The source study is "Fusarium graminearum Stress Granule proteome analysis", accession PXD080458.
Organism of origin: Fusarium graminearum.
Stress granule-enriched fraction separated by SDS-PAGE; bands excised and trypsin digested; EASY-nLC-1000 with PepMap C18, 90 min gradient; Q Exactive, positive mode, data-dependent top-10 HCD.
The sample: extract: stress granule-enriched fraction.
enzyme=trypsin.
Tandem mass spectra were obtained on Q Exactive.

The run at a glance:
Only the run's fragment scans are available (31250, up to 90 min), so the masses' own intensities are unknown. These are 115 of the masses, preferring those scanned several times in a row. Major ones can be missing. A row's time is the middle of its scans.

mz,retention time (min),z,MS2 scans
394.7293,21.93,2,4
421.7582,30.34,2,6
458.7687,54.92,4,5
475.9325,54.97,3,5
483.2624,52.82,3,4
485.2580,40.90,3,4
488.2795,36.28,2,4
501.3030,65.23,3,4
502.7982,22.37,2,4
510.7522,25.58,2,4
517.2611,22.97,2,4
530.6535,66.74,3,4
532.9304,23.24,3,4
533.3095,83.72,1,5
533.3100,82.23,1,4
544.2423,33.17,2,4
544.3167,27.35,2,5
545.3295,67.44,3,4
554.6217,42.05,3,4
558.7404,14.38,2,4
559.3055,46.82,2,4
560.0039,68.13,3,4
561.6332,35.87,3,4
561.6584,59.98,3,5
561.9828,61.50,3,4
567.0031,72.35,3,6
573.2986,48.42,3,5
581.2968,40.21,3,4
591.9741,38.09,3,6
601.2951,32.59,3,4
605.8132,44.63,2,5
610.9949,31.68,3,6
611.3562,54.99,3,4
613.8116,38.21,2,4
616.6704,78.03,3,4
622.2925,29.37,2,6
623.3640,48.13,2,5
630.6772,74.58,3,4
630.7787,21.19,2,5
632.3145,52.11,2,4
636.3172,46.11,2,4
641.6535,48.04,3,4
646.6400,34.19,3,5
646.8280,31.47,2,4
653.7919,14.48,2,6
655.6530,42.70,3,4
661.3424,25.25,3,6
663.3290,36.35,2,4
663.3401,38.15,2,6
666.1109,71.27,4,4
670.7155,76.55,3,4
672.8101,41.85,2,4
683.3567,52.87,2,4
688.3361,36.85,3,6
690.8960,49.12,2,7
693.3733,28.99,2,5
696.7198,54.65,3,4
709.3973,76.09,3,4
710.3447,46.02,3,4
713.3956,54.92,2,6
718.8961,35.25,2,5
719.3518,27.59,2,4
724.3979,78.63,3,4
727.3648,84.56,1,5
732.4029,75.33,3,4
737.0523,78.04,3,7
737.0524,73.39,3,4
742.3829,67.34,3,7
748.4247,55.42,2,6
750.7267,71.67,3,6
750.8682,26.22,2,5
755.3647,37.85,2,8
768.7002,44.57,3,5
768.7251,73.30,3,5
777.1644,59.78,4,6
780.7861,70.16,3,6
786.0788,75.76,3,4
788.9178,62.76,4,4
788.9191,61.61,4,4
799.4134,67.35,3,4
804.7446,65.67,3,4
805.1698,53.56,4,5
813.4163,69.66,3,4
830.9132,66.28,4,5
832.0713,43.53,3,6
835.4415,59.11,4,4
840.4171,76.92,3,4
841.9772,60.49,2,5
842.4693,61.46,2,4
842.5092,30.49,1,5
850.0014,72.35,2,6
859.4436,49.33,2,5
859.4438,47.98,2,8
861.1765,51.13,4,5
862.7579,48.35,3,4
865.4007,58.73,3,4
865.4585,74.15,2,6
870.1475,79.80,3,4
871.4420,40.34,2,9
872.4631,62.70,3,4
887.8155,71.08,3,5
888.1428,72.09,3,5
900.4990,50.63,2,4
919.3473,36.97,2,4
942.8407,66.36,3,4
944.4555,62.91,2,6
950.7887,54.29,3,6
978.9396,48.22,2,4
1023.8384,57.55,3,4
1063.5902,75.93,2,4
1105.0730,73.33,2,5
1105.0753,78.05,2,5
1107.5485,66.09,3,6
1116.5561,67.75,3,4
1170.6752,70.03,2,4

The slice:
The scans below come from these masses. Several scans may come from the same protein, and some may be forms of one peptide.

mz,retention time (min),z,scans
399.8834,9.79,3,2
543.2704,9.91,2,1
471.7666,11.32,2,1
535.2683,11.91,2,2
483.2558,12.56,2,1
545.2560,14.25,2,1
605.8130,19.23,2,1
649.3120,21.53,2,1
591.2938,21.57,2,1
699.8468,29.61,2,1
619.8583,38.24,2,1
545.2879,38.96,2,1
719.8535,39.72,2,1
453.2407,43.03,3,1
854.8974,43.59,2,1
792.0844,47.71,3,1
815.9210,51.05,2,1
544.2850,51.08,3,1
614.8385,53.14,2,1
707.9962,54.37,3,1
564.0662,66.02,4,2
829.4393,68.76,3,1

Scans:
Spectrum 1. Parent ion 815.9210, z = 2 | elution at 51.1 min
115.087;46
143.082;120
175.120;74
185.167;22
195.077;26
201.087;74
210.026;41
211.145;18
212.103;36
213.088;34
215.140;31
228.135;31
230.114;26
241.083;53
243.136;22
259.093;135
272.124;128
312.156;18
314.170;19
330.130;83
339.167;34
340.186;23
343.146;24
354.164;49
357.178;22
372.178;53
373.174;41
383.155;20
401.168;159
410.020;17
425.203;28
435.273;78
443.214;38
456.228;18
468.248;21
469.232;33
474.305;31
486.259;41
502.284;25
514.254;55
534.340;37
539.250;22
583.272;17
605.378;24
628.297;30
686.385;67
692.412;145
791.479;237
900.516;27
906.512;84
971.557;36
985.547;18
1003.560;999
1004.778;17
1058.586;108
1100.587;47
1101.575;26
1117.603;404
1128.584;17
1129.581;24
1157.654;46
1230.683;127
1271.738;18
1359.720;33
Labelled peaks: [(175.120, "y1"), (435.273, "y3"), (534.340, "y4"), (605.378, "y5"), (692.412, "y6"), (791.479, "y7"), (906.512, "y8"), (1003.560, "y9"), (502.284, "y9++"), (1117.603, "y10"), (1230.683, "y11"), (1359.720, "y12"), (143.082, "b2"), (272.124, "b3"), (401.168, "b4"), (514.254, "b5"), (628.297, "b6"), (985.547, "y9-H2O"), (1100.587, "y10-NH3"), (383.155, "b4-H2O"), (115.087, "a2"), (373.174, "a4"), (486.259, "a5"), (201.087, "internal AE"), (212.103, "internal NP"), (213.088, "internal PD"), (215.140, "internal EL-CO"), (228.135, "internal LN"), (241.083, "internal EE-H2O"), (243.136, "internal EL"), (259.093, "internal EE"), (312.156, "internal PDV"), (330.130, "internal AEE"), (339.167, "internal ELN-H2O"), (357.178, "internal ELN"), (372.178, "internal EEL"), (443.214, "internal AEEL")]
Peptide: AAEELNPDVSAVFIR
Reliability: very likely, 90%
Close rivals: none close
Probable co-eluting peptide: QTMLVSATIPDSVIR, charge 2, m/z 815.95; its peaks: b2 230.114, y4 474.305, y6 686.385, y8 900.516, y9 971.557, y10 1058.586, y11 1157.654

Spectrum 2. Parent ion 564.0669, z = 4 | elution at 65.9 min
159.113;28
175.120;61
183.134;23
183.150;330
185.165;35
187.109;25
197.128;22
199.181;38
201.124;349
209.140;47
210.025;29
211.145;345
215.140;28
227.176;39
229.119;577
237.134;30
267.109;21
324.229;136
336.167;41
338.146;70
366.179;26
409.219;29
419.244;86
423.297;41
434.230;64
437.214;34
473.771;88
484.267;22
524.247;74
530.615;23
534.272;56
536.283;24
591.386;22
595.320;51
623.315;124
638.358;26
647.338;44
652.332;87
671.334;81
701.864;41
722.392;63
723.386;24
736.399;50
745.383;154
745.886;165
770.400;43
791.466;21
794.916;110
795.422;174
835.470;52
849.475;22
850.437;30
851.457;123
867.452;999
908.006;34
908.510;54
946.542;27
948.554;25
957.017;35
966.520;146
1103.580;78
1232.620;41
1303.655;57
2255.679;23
Labelled peaks: [(175.120, "y1"), (419.244, "y3"), (534.272, "y4"), (671.334, "y5"), (336.167, "y5++"), (770.400, "y6"), (867.452, "y7"), (434.230, "y7++"), (966.520, "y8"), (1103.580, "y9"), (1232.620, "y10"), (1303.655, "y11"), (652.332, "y11++"), (701.864, "y12++"), (745.383, "y13++"), (794.916, "y14++"), (851.457, "y15++"), (908.006, "y16++"), (229.119, "b2"), (201.124, "a2"), (159.113, "internal VS-CO"), (183.150, "internal IP-CO"), (187.109, "internal VS"), (197.128, "internal VP"), (199.181, "internal LI-CO"), (209.140, "internal HV-CO"), (211.145, "internal IP"), (227.176, "internal LI"), (237.134, "internal HV"), (267.109, "internal EH"), (324.229, "internal IPL"), (338.146, "internal AEH"), (366.179, "internal EHV"), (423.297, "internal PLIV"), (437.214, "internal VAEH"), (745.886, "y13++ 13C"), (795.422, "y14++ 13C"), (908.510, "y16++ 13C")]
Peptide: VEIPLIVSVAEHVPVHDMLR
Reliability: near certain, 99%
Close rivals: none close

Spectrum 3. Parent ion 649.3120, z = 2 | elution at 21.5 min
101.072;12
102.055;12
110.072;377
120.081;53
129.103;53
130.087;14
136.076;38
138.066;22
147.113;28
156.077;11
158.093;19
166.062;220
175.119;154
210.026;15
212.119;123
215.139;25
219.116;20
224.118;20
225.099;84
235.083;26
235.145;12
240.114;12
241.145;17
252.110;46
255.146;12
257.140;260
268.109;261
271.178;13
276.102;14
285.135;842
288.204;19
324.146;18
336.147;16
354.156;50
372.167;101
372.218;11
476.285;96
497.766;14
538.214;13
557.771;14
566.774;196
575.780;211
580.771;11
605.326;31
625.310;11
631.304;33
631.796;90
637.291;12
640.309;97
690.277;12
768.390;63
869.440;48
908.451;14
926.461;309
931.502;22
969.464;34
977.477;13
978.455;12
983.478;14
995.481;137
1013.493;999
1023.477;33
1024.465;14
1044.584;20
Labelled peaks: [(175.119, "y1"), (288.204, "y2"), (476.285, "y4"), (605.326, "y5"), (768.390, "y6"), (869.440, "y7"), (926.461, "y8"), (1013.493, "y9"), (575.780, "y10++"), (285.135, "b2"), (372.167, "b3"), (158.093, "y1-NH3"), (271.178, "y2-NH3"), (908.451, "y8-H2O"), (995.481, "y9-H2O"), (566.774, "y10-H2O++"), (354.156, "b3-H2O"), (257.140, "a2"), (640.309, "p-H2O++"), (215.139, "internal TI"), (225.099, "internal HS"), (102.055, "E immonium"), (110.072, "H immonium"), (120.081, "F immonium"), (136.076, "Y immonium")]
Peptide: FHSGTYESTIR
Reliability: near certain, 99%
Close rivals: none close

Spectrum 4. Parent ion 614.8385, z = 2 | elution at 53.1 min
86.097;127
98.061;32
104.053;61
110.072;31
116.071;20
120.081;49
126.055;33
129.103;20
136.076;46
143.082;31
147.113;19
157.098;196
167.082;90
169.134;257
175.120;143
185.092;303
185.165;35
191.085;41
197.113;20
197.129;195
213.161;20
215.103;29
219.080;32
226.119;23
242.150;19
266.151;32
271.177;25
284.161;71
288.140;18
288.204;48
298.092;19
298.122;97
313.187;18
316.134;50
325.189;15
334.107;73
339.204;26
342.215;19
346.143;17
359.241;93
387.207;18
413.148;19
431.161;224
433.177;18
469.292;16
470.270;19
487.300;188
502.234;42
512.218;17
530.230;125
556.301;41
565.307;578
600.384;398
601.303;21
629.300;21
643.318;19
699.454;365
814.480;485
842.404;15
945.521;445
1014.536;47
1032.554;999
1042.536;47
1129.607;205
Labelled peaks: [(175.120, "y1"), (288.204, "y2"), (359.241, "y3"), (487.300, "y4"), (600.384, "y5"), (699.454, "y6"), (814.480, "y7"), (945.521, "y8"), (1032.554, "y9"), (1129.607, "y10"), (565.307, "y10++"), (197.129, "b2"), (284.161, "b3"), (530.230, "b5"), (629.300, "b6"), (271.177, "y2-NH3"), (342.215, "y3-NH3"), (469.292, "y4-H2O"), (470.270, "y4-NH3"), (1014.536, "y9-H2O"), (556.301, "y10-H2O++"), (266.151, "b3-H2O"), (512.218, "b5-H2O"), (169.134, "a2"), (502.234, "a5"), (601.303, "a6"), (157.098, "internal PS-CO"), (167.082, "internal PS-H2O"), (185.092, "internal PS"), (185.165, "internal VL-CO"), (191.085, "internal SM-CO"), (213.161, "internal VL"), (215.103, "internal DV"), (219.080, "internal SM"), (242.150, "internal LQ"), (298.122, "internal PSM-H2O"), (313.187, "internal LQA"), (316.134, "internal PSM"), (334.107, "internal SMD"), (346.143, "internal MDV"), (431.161, "internal PSMD"), (433.177, "internal SMDV"), (643.318, "internal PSMDVL"), (86.097, "L/I immonium"), (104.053, "M immonium")]
Peptide: VPSMDVLQALR
Reliability: near certain, 99%
Close rivals: none close

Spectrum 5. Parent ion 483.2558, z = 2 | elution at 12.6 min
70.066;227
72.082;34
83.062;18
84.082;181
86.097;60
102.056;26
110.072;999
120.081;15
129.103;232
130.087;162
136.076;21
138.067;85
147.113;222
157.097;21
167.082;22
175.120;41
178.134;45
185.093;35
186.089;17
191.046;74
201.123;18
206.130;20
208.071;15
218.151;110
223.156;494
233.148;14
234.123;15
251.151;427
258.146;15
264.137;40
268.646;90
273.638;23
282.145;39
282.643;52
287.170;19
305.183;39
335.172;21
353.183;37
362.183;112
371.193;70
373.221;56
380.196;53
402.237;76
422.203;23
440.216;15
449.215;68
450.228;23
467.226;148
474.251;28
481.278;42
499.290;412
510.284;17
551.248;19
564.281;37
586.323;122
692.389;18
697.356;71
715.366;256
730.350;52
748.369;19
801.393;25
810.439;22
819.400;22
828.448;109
Labelled peaks: [(147.113, "y1"), (218.151, "y2"), (305.183, "y3"), (402.237, "y4"), (499.290, "y5"), (586.323, "y6"), (715.366, "y7"), (828.448, "y8"), (251.151, "b2"), (380.196, "b3"), (467.226, "b4"), (564.281, "b5"), (282.643, "b5++"), (748.369, "b7"), (819.400, "b8"), (129.103, "y1-H2O"), (130.087, "y1-NH3"), (201.123, "y2-NH3"), (287.170, "y3-H2O"), (481.278, "y5-H2O"), (697.356, "y7-H2O"), (810.439, "y8-H2O"), (362.183, "b3-H2O"), (449.215, "b4-H2O"), (273.638, "b5-H2O++"), (730.350, "b7-H2O"), (801.393, "b8-H2O"), (223.156, "a2"), (474.251, "p-H2O++"), (157.097, "internal SP-CO"), (167.082, "internal SP-H2O"), (185.093, "internal SP"), (264.137, "internal SPP-H2O"), (282.145, "internal SPP"), (353.183, "internal PPSA"), (70.066, "P immonium"), (84.082, "K-NH3 immonium"), (86.097, "L/I immonium"), (102.056, "E immonium"), (110.072, "H immonium")]
Peptide: HLESPPSAK
Reliability: near certain, 99%
Close rivals: none close

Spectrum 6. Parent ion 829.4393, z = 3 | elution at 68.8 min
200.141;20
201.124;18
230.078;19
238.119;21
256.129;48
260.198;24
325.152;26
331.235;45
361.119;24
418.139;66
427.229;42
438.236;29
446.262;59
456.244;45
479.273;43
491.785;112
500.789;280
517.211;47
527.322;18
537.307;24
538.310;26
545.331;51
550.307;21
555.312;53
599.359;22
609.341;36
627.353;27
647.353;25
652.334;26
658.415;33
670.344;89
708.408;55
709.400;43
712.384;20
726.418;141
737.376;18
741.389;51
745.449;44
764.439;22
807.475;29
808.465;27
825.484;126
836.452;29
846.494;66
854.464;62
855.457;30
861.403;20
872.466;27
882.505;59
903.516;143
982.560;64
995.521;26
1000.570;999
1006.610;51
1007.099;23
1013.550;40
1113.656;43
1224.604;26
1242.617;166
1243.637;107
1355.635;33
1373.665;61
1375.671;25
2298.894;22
Labelled peaks: [(260.198, "y2"), (331.235, "y3"), (446.262, "y4"), (545.331, "y5"), (658.415, "y6"), (745.449, "y7"), (846.494, "y8"), (903.516, "y9"), (1000.570, "y10"), (500.789, "y10++"), (1113.656, "y11"), (427.229, "b5"), (627.353, "b7"), (726.418, "b8"), (825.484, "b9"), (882.505, "b10"), (1013.550, "b11"), (1242.617, "b14"), (1373.665, "b15"), (527.322, "y5-H2O"), (982.560, "y10-H2O"), (491.785, "y10-H2O++"), (609.341, "b7-H2O"), (708.408, "b8-H2O"), (807.475, "b9-H2O"), (808.465, "b9-NH3"), (1224.604, "b14-H2O"), (201.124, "internal SL"), (230.078, "internal GGD"), (238.119, "internal PGT-H2O"), (256.129, "internal PGT"), (361.119, "internal MGGD"), (456.244, "internal PGTSL"), (555.312, "internal PGTSLV")]
Peptide: AGLGQSLVVGMGGDMIPGTSLVDALK
Reliability: near certain, 99%
Close rivals: none close

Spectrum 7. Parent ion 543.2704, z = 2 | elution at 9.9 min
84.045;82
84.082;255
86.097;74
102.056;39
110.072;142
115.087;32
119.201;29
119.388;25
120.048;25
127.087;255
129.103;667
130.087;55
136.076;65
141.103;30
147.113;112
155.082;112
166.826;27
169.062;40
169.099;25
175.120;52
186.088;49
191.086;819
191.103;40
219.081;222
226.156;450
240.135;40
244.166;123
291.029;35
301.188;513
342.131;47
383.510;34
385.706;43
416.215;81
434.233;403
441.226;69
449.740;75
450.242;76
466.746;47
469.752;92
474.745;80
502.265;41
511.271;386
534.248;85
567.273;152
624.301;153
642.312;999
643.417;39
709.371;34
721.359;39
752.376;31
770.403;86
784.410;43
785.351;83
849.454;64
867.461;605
Labelled peaks: [(147.113, "y1"), (244.166, "y2"), (301.188, "y3"), (416.215, "y4"), (642.312, "y6"), (770.403, "y7"), (385.706, "y7++"), (867.461, "y8"), (434.233, "y8++"), (469.752, "y9++"), (219.081, "b2"), (785.351, "b7"), (129.103, "y1-H2O"), (130.087, "y1-NH3"), (226.156, "y2-H2O"), (624.301, "y6-H2O"), (849.454, "y8-H2O"), (155.082, "b2-CH4SO"), (120.048, "a1"), (191.086, "a2"), (511.271, "p-CH4SO++"), (141.103, "internal AP-CO"), (169.099, "internal AP"), (342.131, "internal PED"), (84.045, "E-H2O immonium"), (84.082, "K-NH3 immonium"), (102.056, "E immonium")]
Peptide: M(ox)APKPEDGPK
Reliability: near certain, 99%
Close rivals: none close

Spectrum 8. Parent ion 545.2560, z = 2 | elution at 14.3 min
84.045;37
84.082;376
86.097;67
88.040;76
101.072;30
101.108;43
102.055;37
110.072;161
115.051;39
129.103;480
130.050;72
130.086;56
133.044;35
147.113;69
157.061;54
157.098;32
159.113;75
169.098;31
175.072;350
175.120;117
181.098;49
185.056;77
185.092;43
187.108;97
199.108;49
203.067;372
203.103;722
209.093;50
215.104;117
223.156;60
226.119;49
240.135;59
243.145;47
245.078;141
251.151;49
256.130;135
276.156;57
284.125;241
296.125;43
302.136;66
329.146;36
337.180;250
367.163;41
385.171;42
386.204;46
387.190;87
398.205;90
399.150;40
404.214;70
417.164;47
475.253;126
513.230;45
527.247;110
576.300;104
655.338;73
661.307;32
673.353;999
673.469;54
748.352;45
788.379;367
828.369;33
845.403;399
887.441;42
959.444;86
Labelled peaks: [(147.113, "y1"), (276.156, "y2"), (404.214, "y3"), (475.253, "y4"), (576.300, "y5"), (673.353, "y6"), (337.180, "y6++"), (788.379, "y7"), (887.441, "y8"), (203.067, "b2"), (302.136, "b3"), (417.164, "b4"), (129.103, "y1-H2O"), (130.086, "y1-NH3"), (386.204, "y3-H2O"), (387.190, "y3-NH3"), (655.338, "y6-H2O"), (185.056, "b2-H2O"), (284.125, "b3-H2O"), (399.150, "b4-H2O"), (88.040, "a1"), (175.072, "a2"), (159.113, "internal SV-CO"), (169.098, "internal SV-H2O"), (181.098, "internal PT-H2O"), (187.108, "internal SV"), (199.108, "internal PT"), (215.104, "internal VD"), (329.146, "internal AQE"), (385.171, "internal DPTA"), (398.205, "internal PTAQ"), (527.247, "internal PTAQE"), (84.045, "E-H2O immonium"), (84.082, "K-NH3 immonium"), (101.072, "Q immonium"), (101.108, "K immonium"), (102.055, "E immonium")]
Peptide: DSVDPTAQEK
Reliability: near certain, 99%
Close rivals: none close

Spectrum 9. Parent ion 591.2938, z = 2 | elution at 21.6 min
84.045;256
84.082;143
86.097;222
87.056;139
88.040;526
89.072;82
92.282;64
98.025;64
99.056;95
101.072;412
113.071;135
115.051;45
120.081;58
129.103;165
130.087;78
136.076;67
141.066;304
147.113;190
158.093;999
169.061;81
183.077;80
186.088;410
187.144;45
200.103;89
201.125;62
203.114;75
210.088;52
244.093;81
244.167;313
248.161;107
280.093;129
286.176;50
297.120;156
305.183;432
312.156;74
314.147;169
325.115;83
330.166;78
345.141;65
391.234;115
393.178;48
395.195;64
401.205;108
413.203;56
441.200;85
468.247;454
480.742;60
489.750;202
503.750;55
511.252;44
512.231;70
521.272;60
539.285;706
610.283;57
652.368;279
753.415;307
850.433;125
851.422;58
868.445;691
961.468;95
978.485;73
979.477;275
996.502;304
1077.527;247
Labelled peaks: [(147.113, "y1"), (248.161, "y2"), (305.183, "y3"), (468.247, "y4"), (539.285, "y5"), (652.368, "y6"), (753.415, "y7"), (868.445, "y8"), (996.502, "y9"), (186.088, "b2"), (314.147, "b3"), (129.103, "y1-H2O"), (130.087, "y1-NH3"), (521.272, "y5-H2O"), (850.433, "y8-H2O"), (851.422, "y8-NH3"), (978.485, "y9-H2O"), (979.477, "y9-NH3"), (489.750, "y9-H2O++"), (169.061, "b2-NH3"), (297.120, "b3-NH3"), (87.056, "a1"), (158.093, "a2"), (200.103, "internal AQ"), (244.093, "internal QD"), (286.176, "internal TIA"), (312.156, "internal DTI-H2O"), (330.166, "internal DTI"), (345.141, "internal QDT"), (393.178, "internal AYGT"), (401.205, "internal DTIA"), (84.045, "Q-NH3 immonium"), (84.082, "K-NH3 immonium"), (86.097, "L/I immonium"), (88.040, "D immonium"), (101.072, "Q immonium"), (136.076, "Y immonium")]
Peptide: NAQDTIAYGTK
Reliability: near certain, 99%
Close rivals: none close

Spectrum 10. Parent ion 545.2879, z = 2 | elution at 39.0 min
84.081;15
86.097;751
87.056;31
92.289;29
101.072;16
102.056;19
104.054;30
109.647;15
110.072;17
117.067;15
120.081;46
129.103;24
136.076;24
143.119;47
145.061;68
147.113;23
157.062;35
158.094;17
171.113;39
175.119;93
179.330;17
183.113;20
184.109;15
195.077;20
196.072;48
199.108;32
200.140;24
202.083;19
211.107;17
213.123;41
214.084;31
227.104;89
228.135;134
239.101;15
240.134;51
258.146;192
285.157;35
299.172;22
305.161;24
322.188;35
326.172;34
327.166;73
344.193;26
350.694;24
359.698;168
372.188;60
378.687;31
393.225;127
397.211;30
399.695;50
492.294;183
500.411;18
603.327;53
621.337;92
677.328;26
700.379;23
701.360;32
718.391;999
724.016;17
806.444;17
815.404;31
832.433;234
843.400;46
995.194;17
Labelled peaks: [(175.119, "y1"), (322.188, "y2"), (393.225, "y3"), (492.294, "y4"), (621.337, "y5"), (718.391, "y6"), (359.698, "y6++"), (832.433, "y7"), (145.061, "b2"), (258.146, "b3"), (372.188, "b4"), (158.094, "y1-NH3"), (305.161, "y2-NH3"), (603.327, "y5-H2O"), (700.379, "y6-H2O"), (701.360, "y6-NH3"), (350.694, "y6-H2O++"), (815.404, "y7-NH3"), (240.134, "b3-H2O"), (117.067, "a2"), (344.193, "a4"), (143.119, "internal GL-CO"), (171.113, "internal GL"), (199.108, "internal PE-CO"), (200.140, "internal LN-CO"), (227.104, "internal PE"), (228.135, "internal LN"), (285.157, "internal GLN"), (326.172, "internal PEV"), (397.211, "internal PEVA"), (86.097, "L/I immonium"), (87.056, "N immonium"), (102.056, "E immonium"), (120.081, "F immonium")]
Peptide: SGLNPEVAFR
Reliability: near certain, 99%
Close rivals: none close

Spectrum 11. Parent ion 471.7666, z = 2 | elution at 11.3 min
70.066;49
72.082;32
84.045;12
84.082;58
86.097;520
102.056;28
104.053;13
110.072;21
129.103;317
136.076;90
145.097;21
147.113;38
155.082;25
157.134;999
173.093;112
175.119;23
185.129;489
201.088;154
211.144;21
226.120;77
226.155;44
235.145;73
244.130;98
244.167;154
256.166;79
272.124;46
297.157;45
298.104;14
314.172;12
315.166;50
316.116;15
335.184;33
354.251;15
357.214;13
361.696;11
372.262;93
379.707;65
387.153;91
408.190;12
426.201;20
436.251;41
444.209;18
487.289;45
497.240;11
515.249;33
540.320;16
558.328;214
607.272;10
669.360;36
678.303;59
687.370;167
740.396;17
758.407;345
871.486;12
Labelled peaks: [(147.113, "y1"), (244.167, "y2"), (372.262, "y3"), (487.289, "y4"), (558.328, "y5"), (687.370, "y6"), (758.407, "y7"), (379.707, "y7++"), (871.486, "y8"), (436.251, "y8++"), (185.129, "b2"), (256.166, "b3"), (129.103, "y1-H2O"), (226.155, "y2-H2O"), (354.251, "y3-H2O"), (235.145, "y4-H2O++"), (540.320, "y5-H2O"), (669.360, "y6-H2O"), (335.184, "y6-H2O++"), (740.396, "y7-H2O"), (157.134, "a2"), (173.093, "internal AE-CO"), (201.088, "internal AE"), (244.130, "internal DK"), (272.124, "internal AEA"), (298.104, "internal EAD-H2O"), (314.172, "internal LAE"), (315.166, "internal ADK"), (316.116, "internal EAD"), (387.153, "internal AEAD"), (444.209, "internal EADK"), (70.066, "P immonium"), (84.045, "E-H2O immonium"), (84.082, "K-NH3 immonium"), (86.097, "L/I immonium"), (102.056, "E immonium")]
Peptide: ALAEADKPK
Reliability: near certain, 99%
Close rivals: none close

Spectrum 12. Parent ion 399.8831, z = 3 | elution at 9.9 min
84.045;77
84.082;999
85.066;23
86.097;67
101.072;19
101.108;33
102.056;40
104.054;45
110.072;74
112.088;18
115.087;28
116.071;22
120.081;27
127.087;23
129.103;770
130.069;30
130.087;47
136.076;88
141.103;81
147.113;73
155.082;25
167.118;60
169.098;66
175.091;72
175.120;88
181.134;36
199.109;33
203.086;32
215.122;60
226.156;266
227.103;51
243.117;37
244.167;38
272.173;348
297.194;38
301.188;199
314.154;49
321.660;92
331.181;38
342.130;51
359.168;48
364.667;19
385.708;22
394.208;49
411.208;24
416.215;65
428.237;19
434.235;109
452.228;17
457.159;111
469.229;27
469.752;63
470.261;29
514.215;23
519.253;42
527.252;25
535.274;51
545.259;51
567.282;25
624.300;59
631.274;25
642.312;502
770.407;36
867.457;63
Against scan 7, this peptide measures about 112.10 Da heavier. The peaks in common include that scan's y3, y4, y6, y7, y7++, y8, y8++ and y9++. Shifted by that mass: that scan's b2 to 331.181 (b3 here).
Labelled peaks: [(147.113, "y1"), (244.167, "y2"), (301.188, "y3"), (416.215, "y4"), (545.259, "y5"), (642.312, "y6"), (321.660, "y6++"), (770.407, "y7"), (385.708, "y7++"), (867.457, "y8"), (434.235, "y8++"), (469.752, "y9++"), (535.274, "y10++"), (331.181, "b3"), (428.237, "b4"), (129.103, "y1-H2O"), (130.087, "y1-NH3"), (226.156, "y2-H2O"), (527.252, "y5-H2O"), (624.300, "y6-H2O"), (243.117, "b2-NH3"), (314.154, "b3-NH3"), (411.208, "b4-NH3"), (469.229, "b9-NH3++"), (101.108, "a1"), (394.208, "p-NH3+++"), (297.194, "internal APK"), (342.130, "internal PED"), (567.282, "internal PKPED"), (84.045, "E-H2O immonium"), (84.082, "K-NH3 immonium"), (102.056, "E immonium"), (104.054, "M immonium")]
Peptide: KMAPKPEDGPK
Reliability: near certain, 99%
Close rivals: none close

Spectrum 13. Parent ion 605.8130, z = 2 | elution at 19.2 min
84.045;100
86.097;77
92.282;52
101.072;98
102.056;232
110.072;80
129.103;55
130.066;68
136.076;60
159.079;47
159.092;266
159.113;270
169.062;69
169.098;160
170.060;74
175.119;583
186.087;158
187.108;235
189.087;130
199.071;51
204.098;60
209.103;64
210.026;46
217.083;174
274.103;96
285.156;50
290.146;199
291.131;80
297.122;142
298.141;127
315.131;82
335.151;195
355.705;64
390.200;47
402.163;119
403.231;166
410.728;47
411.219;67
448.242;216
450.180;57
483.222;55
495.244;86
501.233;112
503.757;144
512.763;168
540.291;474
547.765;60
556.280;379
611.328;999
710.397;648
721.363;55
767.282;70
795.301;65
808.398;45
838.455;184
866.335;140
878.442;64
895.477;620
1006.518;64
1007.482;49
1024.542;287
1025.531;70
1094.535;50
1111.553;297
Labelled peaks: [(175.119, "y1"), (290.146, "y2"), (403.231, "y3"), (540.291, "y4"), (611.328, "y5"), (710.397, "y6"), (355.705, "y6++"), (838.455, "y7"), (895.477, "y8"), (448.242, "y8++"), (512.763, "y9++"), (1111.553, "y10"), (556.280, "y10++"), (187.108, "b2"), (501.233, "b5"), (808.398, "b8"), (410.728, "y7-H2O++"), (411.219, "y7-NH3++"), (1006.518, "y9-H2O"), (503.757, "y9-H2O++"), (1094.535, "y10-NH3"), (547.765, "y10-NH3++"), (169.098, "b2-H2O"), (298.141, "b3-H2O"), (483.222, "b5-H2O"), (159.113, "a2"), (186.087, "internal GQ"), (189.087, "internal SE-CO"), (199.071, "internal SE-H2O"), (209.103, "internal AH"), (217.083, "internal SE"), (274.103, "internal SEG"), (285.156, "internal GQV"), (297.122, "internal EGQ-H2O"), (315.131, "internal EGQ"), (402.163, "internal SEGQ"), (84.045, "E-H2O immonium"), (86.097, "L/I immonium"), (101.072, "Q immonium"), (102.056, "E immonium"), (110.072, "H immonium")]
Peptide: VSEGQVAHIDR
Reliability: near certain, 99%
Close rivals: none close

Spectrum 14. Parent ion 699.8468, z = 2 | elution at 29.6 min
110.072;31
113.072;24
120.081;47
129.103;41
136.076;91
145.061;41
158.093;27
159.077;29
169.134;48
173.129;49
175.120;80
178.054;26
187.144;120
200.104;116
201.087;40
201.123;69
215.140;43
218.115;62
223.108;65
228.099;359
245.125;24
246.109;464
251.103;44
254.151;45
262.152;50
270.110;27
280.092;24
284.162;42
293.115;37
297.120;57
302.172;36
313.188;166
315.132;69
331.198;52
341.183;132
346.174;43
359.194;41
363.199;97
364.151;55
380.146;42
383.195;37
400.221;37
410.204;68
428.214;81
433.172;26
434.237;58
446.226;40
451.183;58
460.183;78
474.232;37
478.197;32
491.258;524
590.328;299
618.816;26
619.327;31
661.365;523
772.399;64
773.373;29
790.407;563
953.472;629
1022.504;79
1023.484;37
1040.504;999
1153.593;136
Labelled peaks: [(175.120, "y1"), (262.152, "y2"), (363.199, "y3"), (434.237, "y4"), (491.258, "y5"), (590.328, "y6"), (661.365, "y7"), (790.407, "y8"), (953.472, "y9"), (1040.504, "y10"), (1153.593, "y11"), (145.061, "b2"), (246.109, "b3"), (359.194, "b4"), (446.226, "b5"), (158.093, "y1-NH3"), (245.125, "y2-NH3"), (346.174, "y3-NH3"), (474.232, "y5-NH3"), (772.399, "y8-H2O"), (1023.484, "y10-NH3"), (618.816, "y12-H2O++"), (228.099, "b3-H2O"), (341.183, "b4-H2O"), (428.214, "b5-H2O"), (218.115, "a3"), (331.198, "a4"), (159.077, "internal GT"), (173.129, "internal LS-CO"), (187.144, "internal TL-CO"), (201.087, "internal EA"), (201.123, "internal LS"), (215.140, "internal TL"), (223.108, "internal SY-CO"), (251.103, "internal SY"), (284.162, "internal TLS-H2O"), (293.115, "internal YE"), (302.172, "internal TLS"), (364.151, "internal YEA"), (380.146, "internal SYE"), (451.183, "internal SYEA"), (136.076, "Y immonium")]
Peptide: SGTLSYEAVGATSR
Reliability: near certain, 99%
Close rivals: none close

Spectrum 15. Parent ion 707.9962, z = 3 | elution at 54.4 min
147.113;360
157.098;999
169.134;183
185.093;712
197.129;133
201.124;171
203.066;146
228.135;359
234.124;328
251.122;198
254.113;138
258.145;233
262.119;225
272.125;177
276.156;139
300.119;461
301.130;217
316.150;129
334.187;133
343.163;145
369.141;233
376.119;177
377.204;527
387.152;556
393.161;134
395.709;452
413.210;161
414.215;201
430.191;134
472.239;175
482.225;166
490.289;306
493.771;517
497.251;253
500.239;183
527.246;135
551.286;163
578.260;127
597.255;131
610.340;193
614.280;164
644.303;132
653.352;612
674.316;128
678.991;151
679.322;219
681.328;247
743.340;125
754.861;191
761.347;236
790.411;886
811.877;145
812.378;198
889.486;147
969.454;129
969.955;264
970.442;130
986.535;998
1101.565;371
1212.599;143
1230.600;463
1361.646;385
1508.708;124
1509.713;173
Labelled peaks: [(147.113, "y1"), (276.156, "y2"), (377.204, "y3"), (490.289, "y4"), (653.352, "y5"), (790.411, "y6"), (395.709, "y6++"), (889.486, "y7"), (986.535, "y8"), (493.771, "y8++"), (1101.565, "y9"), (551.286, "y9++"), (1230.600, "y10"), (1361.646, "y11"), (681.328, "y11++"), (1508.708, "y12"), (754.861, "y12++"), (811.877, "y13++"), (969.454, "y16++"), (678.991, "y17+++"), (185.093, "b2"), (272.125, "b3"), (387.152, "b4"), (500.239, "b5"), (614.280, "b6"), (761.347, "b7"), (258.145, "y2-H2O"), (1212.599, "y10-H2O"), (254.113, "b3-H2O"), (369.141, "b4-H2O"), (482.225, "b5-H2O"), (597.255, "b6-NH3"), (743.340, "b7-H2O"), (157.098, "a2"), (472.239, "a5"), (169.134, "internal PV-CO"), (197.129, "internal PV"), (203.066, "internal SD"), (228.135, "internal LN"), (234.124, "internal NF-CO"), (262.119, "internal NF"), (300.119, "internal PSD"), (301.130, "internal HY"), (316.150, "internal SDL"), (334.187, "internal PVH"), (343.163, "internal DLN"), (376.119, "internal MED"), (393.161, "internal NFM"), (414.215, "internal HYI"), (497.251, "internal PVHY"), (527.246, "internal PSDLN"), (610.340, "internal PVHYI"), (674.316, "internal PSDLNF"), (679.322, "y17+++ 13C"), (812.378, "y13++ 13C"), (969.955, "y16++ 13C"), (1509.713, "y12 13C")]
Peptide: SPSDLNFMEDPVHYITEK
Reliability: near certain, 99%
Close rivals: none close

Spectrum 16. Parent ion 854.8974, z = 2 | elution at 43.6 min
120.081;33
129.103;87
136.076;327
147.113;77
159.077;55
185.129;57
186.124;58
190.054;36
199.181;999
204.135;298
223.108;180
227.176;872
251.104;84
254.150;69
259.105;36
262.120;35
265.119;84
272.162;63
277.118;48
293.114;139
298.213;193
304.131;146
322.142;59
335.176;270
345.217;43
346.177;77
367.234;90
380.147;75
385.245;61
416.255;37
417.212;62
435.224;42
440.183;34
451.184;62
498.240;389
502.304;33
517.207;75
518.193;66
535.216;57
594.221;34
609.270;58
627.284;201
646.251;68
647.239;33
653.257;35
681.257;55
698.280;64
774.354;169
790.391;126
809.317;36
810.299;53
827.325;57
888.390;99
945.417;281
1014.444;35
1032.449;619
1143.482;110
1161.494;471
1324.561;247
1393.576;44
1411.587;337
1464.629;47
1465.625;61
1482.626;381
Labelled peaks: [(147.113, "y1"), (204.135, "y2"), (335.176, "y3"), (498.240, "y4"), (627.284, "y5"), (774.354, "y6"), (888.390, "y7"), (945.417, "y8"), (1032.449, "y9"), (1161.494, "y10"), (1324.561, "y11"), (1411.587, "y12"), (1482.626, "y13"), (227.176, "b2"), (298.213, "b3"), (385.245, "b4"), (129.103, "y1-H2O"), (186.124, "y2-H2O"), (609.270, "y5-H2O"), (1014.444, "y9-H2O"), (1143.482, "y10-H2O"), (1393.576, "y12-H2O"), (367.234, "b4-H2O"), (199.181, "a2"), (159.077, "internal AS"), (185.129, "internal LA"), (223.108, "internal SY-CO"), (251.104, "internal SY"), (254.150, "internal LAS-H2O"), (259.105, "internal SGN"), (262.120, "internal NF"), (265.119, "internal YE-CO"), (272.162, "internal LAS"), (277.118, "internal FE"), (293.114, "internal YE"), (304.131, "internal ASY-H2O"), (322.142, "internal ASY"), (380.147, "internal SYE"), (435.224, "internal LASY"), (440.183, "internal FEY"), (451.184, "internal ASYE"), (120.081, "F immonium"), (136.076, "Y immonium")]
Peptide: LLASYESGNFEYMGK
Reliability: near certain, 99%
Close rivals: none close

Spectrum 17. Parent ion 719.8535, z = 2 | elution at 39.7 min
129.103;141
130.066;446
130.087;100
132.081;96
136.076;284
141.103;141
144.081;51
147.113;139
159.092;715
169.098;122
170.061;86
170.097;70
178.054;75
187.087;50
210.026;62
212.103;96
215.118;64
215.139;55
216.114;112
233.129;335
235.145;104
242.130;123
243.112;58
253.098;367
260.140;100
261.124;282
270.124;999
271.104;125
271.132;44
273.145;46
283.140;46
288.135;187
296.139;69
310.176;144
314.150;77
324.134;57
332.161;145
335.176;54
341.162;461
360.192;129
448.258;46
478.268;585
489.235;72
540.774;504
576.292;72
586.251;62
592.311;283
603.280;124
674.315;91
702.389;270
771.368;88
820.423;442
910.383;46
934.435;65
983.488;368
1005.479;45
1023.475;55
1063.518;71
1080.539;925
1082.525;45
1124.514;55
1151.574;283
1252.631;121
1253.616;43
Labelled peaks: [(147.113, "y1"), (310.176, "y2"), (478.268, "y4"), (592.311, "y5"), (820.423, "y7"), (983.488, "y8"), (1080.539, "y9"), (540.774, "y9++"), (1151.574, "y10"), (576.292, "y10++"), (1252.631, "y11"), (288.135, "b2"), (129.103, "y1-H2O"), (130.087, "y1-NH3"), (1063.518, "y9-NH3"), (270.124, "b2-H2O"), (341.162, "b3-H2O"), (260.140, "a2"), (141.103, "internal AP-CO"), (169.098, "internal AP"), (212.103, "internal NP"), (233.129, "internal PY-CO"), (261.124, "internal PY"), (283.140, "internal NPA"), (332.161, "internal APY"), (360.192, "internal PYV"), (489.235, "internal PYVE"), (603.280, "internal PYVEN"), (136.076, "Y immonium"), (159.092, "W immonium")]
Peptide: WTAPYVENPAYK
Reliability: near certain, 99%
Close rivals: none close

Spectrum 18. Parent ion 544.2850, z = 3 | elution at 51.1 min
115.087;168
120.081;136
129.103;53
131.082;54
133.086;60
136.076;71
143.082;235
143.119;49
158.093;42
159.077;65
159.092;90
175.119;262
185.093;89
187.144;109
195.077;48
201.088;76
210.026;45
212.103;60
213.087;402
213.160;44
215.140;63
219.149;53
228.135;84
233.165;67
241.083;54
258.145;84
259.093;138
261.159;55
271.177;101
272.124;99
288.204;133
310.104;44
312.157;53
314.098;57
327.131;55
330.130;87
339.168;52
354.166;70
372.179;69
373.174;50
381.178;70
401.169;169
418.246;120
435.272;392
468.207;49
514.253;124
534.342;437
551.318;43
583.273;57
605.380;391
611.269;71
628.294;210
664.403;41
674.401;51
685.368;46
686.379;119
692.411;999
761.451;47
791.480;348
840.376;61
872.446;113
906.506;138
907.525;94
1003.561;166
Same neutral mass as scan 1, at another charge and at about the same time. Recurring here: scan 1's y1, y3, y4, y5, y6, y7, y8 and y9.
Labelled peaks: [(175.119, "y1"), (288.204, "y2"), (435.272, "y3"), (534.342, "y4"), (605.380, "y5"), (692.411, "y6"), (791.480, "y7"), (906.506, "y8"), (1003.561, "y9"), (143.082, "b2"), (272.124, "b3"), (401.169, "b4"), (514.253, "b5"), (628.294, "b6"), (840.376, "b8"), (158.093, "y1-NH3"), (271.177, "y2-NH3"), (418.246, "y3-NH3"), (674.401, "y6-H2O"), (611.269, "b6-NH3"), (115.087, "a2"), (373.174, "a4"), (131.082, "internal SA-CO"), (159.077, "internal SA"), (185.093, "internal PD-CO"), (201.088, "internal AE"), (212.103, "internal NP"), (213.087, "internal PD"), (228.135, "internal LN"), (233.165, "internal FI-CO"), (241.083, "internal EE-H2O"), (258.145, "internal VSA"), (259.093, "internal EE"), (261.159, "internal FI"), (312.157, "internal PDV"), (327.131, "internal NPD"), (330.130, "internal AEE"), (354.166, "internal EEL-H2O"), (372.179, "internal EEL"), (120.081, "F immonium")]
Peptide: AAEELNPDVSAVFIR
Reliability: near certain, 99%
Close rivals: none close

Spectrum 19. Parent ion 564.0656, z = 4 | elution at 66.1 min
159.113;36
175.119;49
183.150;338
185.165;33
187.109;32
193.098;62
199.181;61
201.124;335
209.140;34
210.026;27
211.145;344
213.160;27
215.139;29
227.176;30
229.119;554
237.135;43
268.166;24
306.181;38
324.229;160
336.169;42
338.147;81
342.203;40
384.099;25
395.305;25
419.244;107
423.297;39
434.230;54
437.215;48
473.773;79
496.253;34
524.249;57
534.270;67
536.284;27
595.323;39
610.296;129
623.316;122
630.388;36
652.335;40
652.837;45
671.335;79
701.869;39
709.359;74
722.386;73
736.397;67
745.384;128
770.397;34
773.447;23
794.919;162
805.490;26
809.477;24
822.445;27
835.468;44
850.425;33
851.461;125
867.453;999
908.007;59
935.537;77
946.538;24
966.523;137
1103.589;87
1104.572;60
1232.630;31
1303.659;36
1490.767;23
Same precursor as scan 2 and at about the same time. Shared peaks include that scan's y10, y11, y11++, y12++, y13++, y14++, y15++ and y16++.
Labelled peaks: [(175.119, "y1"), (419.244, "y3"), (534.270, "y4"), (671.335, "y5"), (336.169, "y5++"), (770.397, "y6"), (867.453, "y7"), (434.230, "y7++"), (966.523, "y8"), (1103.589, "y9"), (1232.630, "y10"), (1303.659, "y11"), (652.335, "y11++"), (701.869, "y12++"), (745.384, "y13++"), (794.919, "y14++"), (851.461, "y15++"), (908.007, "y16++"), (229.119, "b2"), (342.203, "b3"), (850.425, "y7-NH3"), (201.124, "a2"), (159.113, "internal VS-CO"), (183.150, "internal IP-CO"), (185.165, "internal IV-CO"), (187.109, "internal VS"), (199.181, "internal LI-CO"), (209.140, "internal HV-CO"), (211.145, "internal IP"), (213.160, "internal IV"), (227.176, "internal LI"), (237.135, "internal HV"), (324.229, "internal IPL"), (338.147, "internal AEH"), (423.297, "internal PLIV"), (437.215, "internal VAEH"), (652.837, "y11++ 13C")]
Peptide: VEIPLIVSVAEHVPVHDMLR
Reliability: near certain, 99%
Close rivals: none close

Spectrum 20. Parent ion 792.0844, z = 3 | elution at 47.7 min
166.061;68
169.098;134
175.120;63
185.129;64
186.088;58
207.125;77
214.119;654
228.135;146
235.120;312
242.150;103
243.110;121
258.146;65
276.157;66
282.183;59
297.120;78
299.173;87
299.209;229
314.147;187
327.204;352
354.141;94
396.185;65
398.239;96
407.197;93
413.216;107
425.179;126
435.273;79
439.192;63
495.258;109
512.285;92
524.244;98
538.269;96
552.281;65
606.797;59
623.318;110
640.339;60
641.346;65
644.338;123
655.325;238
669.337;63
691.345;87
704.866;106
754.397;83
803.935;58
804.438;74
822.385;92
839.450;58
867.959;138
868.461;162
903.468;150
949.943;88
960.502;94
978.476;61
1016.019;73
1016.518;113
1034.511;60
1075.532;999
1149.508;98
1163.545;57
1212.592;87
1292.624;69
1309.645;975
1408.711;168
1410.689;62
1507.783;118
Labelled peaks: [(276.157, "y2"), (407.197, "y3"), (691.345, "y6"), (822.385, "y7"), (978.476, "y9"), (1075.532, "y10"), (538.269, "y10++"), (1212.592, "y11"), (606.797, "y11++"), (1309.645, "y12"), (655.325, "y12++"), (1408.711, "y13"), (704.866, "y13++"), (1507.783, "y14"), (754.397, "y14++"), (803.935, "y15++"), (839.450, "y16++"), (867.959, "y17++"), (903.468, "y18++"), (960.502, "y19++"), (214.119, "b3"), (327.204, "b4"), (640.339, "b7"), (258.146, "y2-H2O"), (1292.624, "y12-NH3"), (1016.019, "y20-NH3++"), (552.281, "b6-NH3"), (623.318, "b7-NH3"), (299.209, "a4"), (185.129, "internal AL"), (186.088, "internal NA"), (207.125, "internal PH-CO"), (228.135, "internal NI"), (235.120, "internal PH"), (242.150, "internal LQ"), (243.110, "internal QN"), (299.173, "internal AGAV"), (314.147, "internal QNA"), (804.438, "y15++ 13C"), (868.461, "y17++ 13C"), (1016.518, "y20-NH3++ 13C")]
Peptide: AAALQNAGAVVVPHPGVMGNIMEK
Reliability: near certain, 99%
Close rivals: none close

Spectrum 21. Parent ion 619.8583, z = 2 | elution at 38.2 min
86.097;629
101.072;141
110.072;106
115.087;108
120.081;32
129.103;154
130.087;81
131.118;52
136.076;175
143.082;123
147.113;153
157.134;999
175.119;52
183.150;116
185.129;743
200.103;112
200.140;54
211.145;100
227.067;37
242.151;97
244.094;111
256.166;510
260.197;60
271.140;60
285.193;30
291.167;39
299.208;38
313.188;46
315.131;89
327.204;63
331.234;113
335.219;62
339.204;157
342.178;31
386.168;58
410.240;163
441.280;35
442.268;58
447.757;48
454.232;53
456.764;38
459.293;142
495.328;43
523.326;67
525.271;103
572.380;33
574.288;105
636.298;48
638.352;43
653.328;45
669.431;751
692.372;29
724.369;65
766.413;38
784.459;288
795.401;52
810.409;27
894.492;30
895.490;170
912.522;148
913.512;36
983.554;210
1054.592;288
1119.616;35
Labelled peaks: [(147.113, "y1"), (260.197, "y2"), (331.234, "y3"), (459.293, "y4"), (572.380, "y5"), (669.431, "y6"), (335.219, "y6++"), (784.459, "y7"), (912.522, "y8"), (456.764, "y8++"), (983.554, "y9"), (1054.592, "y10"), (185.129, "b2"), (256.166, "b3"), (327.204, "b4"), (129.103, "y1-H2O"), (130.087, "y1-NH3"), (441.280, "y4-H2O"), (442.268, "y4-NH3"), (895.490, "y8-NH3"), (447.757, "y8-H2O++"), (157.134, "a2"), (299.208, "a4"), (115.087, "internal AA-CO"), (143.082, "internal AA"), (183.150, "internal PI-CO"), (200.103, "internal AQ"), (211.145, "internal PI"), (242.151, "internal IQ"), (244.094, "internal QD"), (271.140, "internal AAQ"), (313.188, "internal IQA"), (315.131, "internal AQD"), (339.204, "internal PIQ"), (386.168, "internal AAQD"), (410.240, "internal PIQA"), (454.232, "internal QDPI"), (523.326, "internal PIQAI"), (86.097, "L/I immonium"), (101.072, "Q immonium")]
Peptide: AIAAQDPIQAIK
Reliability: near certain, 99%
Close rivals: none close

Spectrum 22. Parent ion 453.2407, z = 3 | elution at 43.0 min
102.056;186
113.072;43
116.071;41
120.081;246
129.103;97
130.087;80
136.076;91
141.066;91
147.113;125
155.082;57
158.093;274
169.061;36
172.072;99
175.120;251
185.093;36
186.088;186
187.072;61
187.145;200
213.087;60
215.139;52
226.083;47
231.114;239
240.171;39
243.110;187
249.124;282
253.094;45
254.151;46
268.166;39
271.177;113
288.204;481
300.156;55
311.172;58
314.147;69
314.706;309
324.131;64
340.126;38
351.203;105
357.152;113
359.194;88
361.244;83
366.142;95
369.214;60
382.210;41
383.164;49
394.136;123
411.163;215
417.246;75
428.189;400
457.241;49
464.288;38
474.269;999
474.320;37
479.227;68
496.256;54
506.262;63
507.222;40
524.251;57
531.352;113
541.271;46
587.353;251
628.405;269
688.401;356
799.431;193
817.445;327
Labelled peaks: [(175.120, "y1"), (288.204, "y2"), (417.246, "y3"), (474.269, "y4"), (587.353, "y5"), (688.401, "y6"), (817.445, "y7"), (186.088, "b2"), (243.110, "b3"), (357.152, "b4"), (428.189, "b5"), (541.271, "b6"), (271.177, "y2-NH3"), (457.241, "y4-NH3"), (799.431, "y7-H2O"), (169.061, "b2-NH3"), (226.083, "b3-NH3"), (340.126, "b4-NH3"), (411.163, "b5-NH3"), (524.251, "b6-NH3"), (158.093, "a2"), (172.072, "internal GN"), (187.072, "internal GE"), (187.145, "internal TI-CO"), (215.139, "internal TI"), (300.156, "internal IGE"), (314.147, "internal AGNA"), (102.056, "E immonium")]
Peptide: NAGNAIETIGELR
Reliability: near certain, 99%
Close rivals: none close

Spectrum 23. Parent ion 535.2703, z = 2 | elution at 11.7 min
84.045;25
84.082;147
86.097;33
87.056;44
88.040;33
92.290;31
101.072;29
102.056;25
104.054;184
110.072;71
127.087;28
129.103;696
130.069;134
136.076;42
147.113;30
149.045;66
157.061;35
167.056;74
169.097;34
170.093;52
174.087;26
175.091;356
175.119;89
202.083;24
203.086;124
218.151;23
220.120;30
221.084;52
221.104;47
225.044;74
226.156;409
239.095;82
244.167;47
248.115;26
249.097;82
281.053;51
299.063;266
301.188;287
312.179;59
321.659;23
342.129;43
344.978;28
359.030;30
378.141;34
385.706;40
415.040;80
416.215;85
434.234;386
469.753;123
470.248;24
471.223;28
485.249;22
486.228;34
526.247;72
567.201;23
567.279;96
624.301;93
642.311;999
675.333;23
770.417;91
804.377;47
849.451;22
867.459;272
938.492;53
Against scan 7, the neutral mass is about 16.00 Da lighter. Shared peaks include that scan's y2, y3, y4, y6, y7++, y8, y8++ and y9++. Moved by the same mass: that scan's b2 to 203.086.
Labelled peaks: [(147.113, "y1"), (244.167, "y2"), (301.188, "y3"), (416.215, "y4"), (642.311, "y6"), (321.659, "y6++"), (385.706, "y7++"), (867.459, "y8"), (434.234, "y8++"), (938.492, "y9"), (469.753, "y9++"), (203.086, "b2"), (129.103, "y1-H2O"), (226.156, "y2-H2O"), (624.301, "y6-H2O"), (849.451, "y8-H2O"), (175.091, "a2"), (169.097, "internal AP"), (342.129, "internal PED"), (567.279, "internal PKPED"), (84.045, "E-H2O immonium"), (84.082, "K-NH3 immonium"), (88.040, "D immonium"), (102.056, "E immonium"), (104.054, "M immonium")]
Peptide: MAPKPEDGPK
Reliability: near certain, 99%
Close rivals: none close

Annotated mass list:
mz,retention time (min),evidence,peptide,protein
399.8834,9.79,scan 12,KMAPKPEDGPK,precorrin-2 dehydrogenase (A0A2H3GBL6)
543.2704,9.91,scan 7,M(ox)APKPEDGPK,precorrin-2 dehydrogenase (A0A2H3GBL6)
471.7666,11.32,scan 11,ALAEADKPK,Calnexin (A0A2H3FE63)
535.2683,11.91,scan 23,MAPKPEDGPK,precorrin-2 dehydrogenase (A0A2H3GBL6)
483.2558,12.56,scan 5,HLESPPSAK,Calnexin (A0A2H3FE63)
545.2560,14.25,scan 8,DSVDPTAQEK,CoA-binding domain-containing protein (A0A2H3GPW6)
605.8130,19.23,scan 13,VSEGQVAHIDR,precorrin-2 dehydrogenase (A0A2H3GBL6)
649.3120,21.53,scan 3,FHSGTYESTIR,CoA-binding domain-containing protein (A0A2H3GPW6)
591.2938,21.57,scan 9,NAQDTIAYGTK,CoA-binding domain-containing protein (A0A2H3GPW6)
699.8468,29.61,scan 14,SGTLSYEAVGATSR,CoA-binding domain-containing protein (A0A2H3GPW6)
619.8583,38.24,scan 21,AIAAQDPIQAIK,Calnexin (A0A2H3FE63)
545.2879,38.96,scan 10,SGLNPEVAFR,precorrin-2 dehydrogenase (A0A2H3GBL6)
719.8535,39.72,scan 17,WTAPYVENPAYK,Calnexin (A0A2H3FE63)
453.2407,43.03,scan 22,NAGNAIETIGELR,precorrin-2 dehydrogenase (A0A2H3GBL6)
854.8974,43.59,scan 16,LLASYESGNFEYMGK,CoA-binding domain-containing protein (A0A2H3GPW6)
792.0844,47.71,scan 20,AAALQNAGAVVVPHPGVMGNIMEK,CoA-binding domain-containing protein (A0A2H3GPW6)
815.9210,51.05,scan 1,AAEELNPDVSAVFIR,CoA-binding domain-containing protein (A0A2H3GPW6)
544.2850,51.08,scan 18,AAEELNPDVSAVFIR,CoA-binding domain-containing protein (A0A2H3GPW6)
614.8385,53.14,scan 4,VPSMDVLQALR,precorrin-2 dehydrogenase (A0A2H3GBL6)
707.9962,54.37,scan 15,SPSDLNFMEDPVHYITEK,Calnexin (A0A2H3FE63)
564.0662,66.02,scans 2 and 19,VEIPLIVSVAEHVPVHDMLR,CoA-binding domain-containing protein (A0A2H3GPW6)
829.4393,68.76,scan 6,AGLGQSLVVGMGGDMIPGTSLVDALK,CoA-binding domain-containing protein (A0A2H3GPW6)

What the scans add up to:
- Scans 1, 2, 3, 6, 8, 9, 14, 16, 18, 19 and 20: 9 peptides of CoA-binding domain-containing protein (FUG_LOCUS562576, A0A2H3GPW6, Gibberella zeae). These scans cover residues 17-27, 50-60, 86-100, 114-133, 181-220 and 286-334 of its 357 residues.
- Scans 4, 7, 10, 12, 13, 22 and 23: 6 peptides of precorrin-2 dehydrogenase (FUG_LOCUS416612, A0A2H3GBL6, Gibberella zeae). These scans cover residues 99-119, 206-218, 223-233 and 270-280 of its 301 residues.
- Scans 5, 11, 15, 17 and 21: 5 peptides of Calnexin (FUG_LOCUS145561, A0A2H3FE63, Gibberella zeae). These scans cover residues 196-204, 357-368, 438-446, 453-470 and 476-487 of its 562 residues.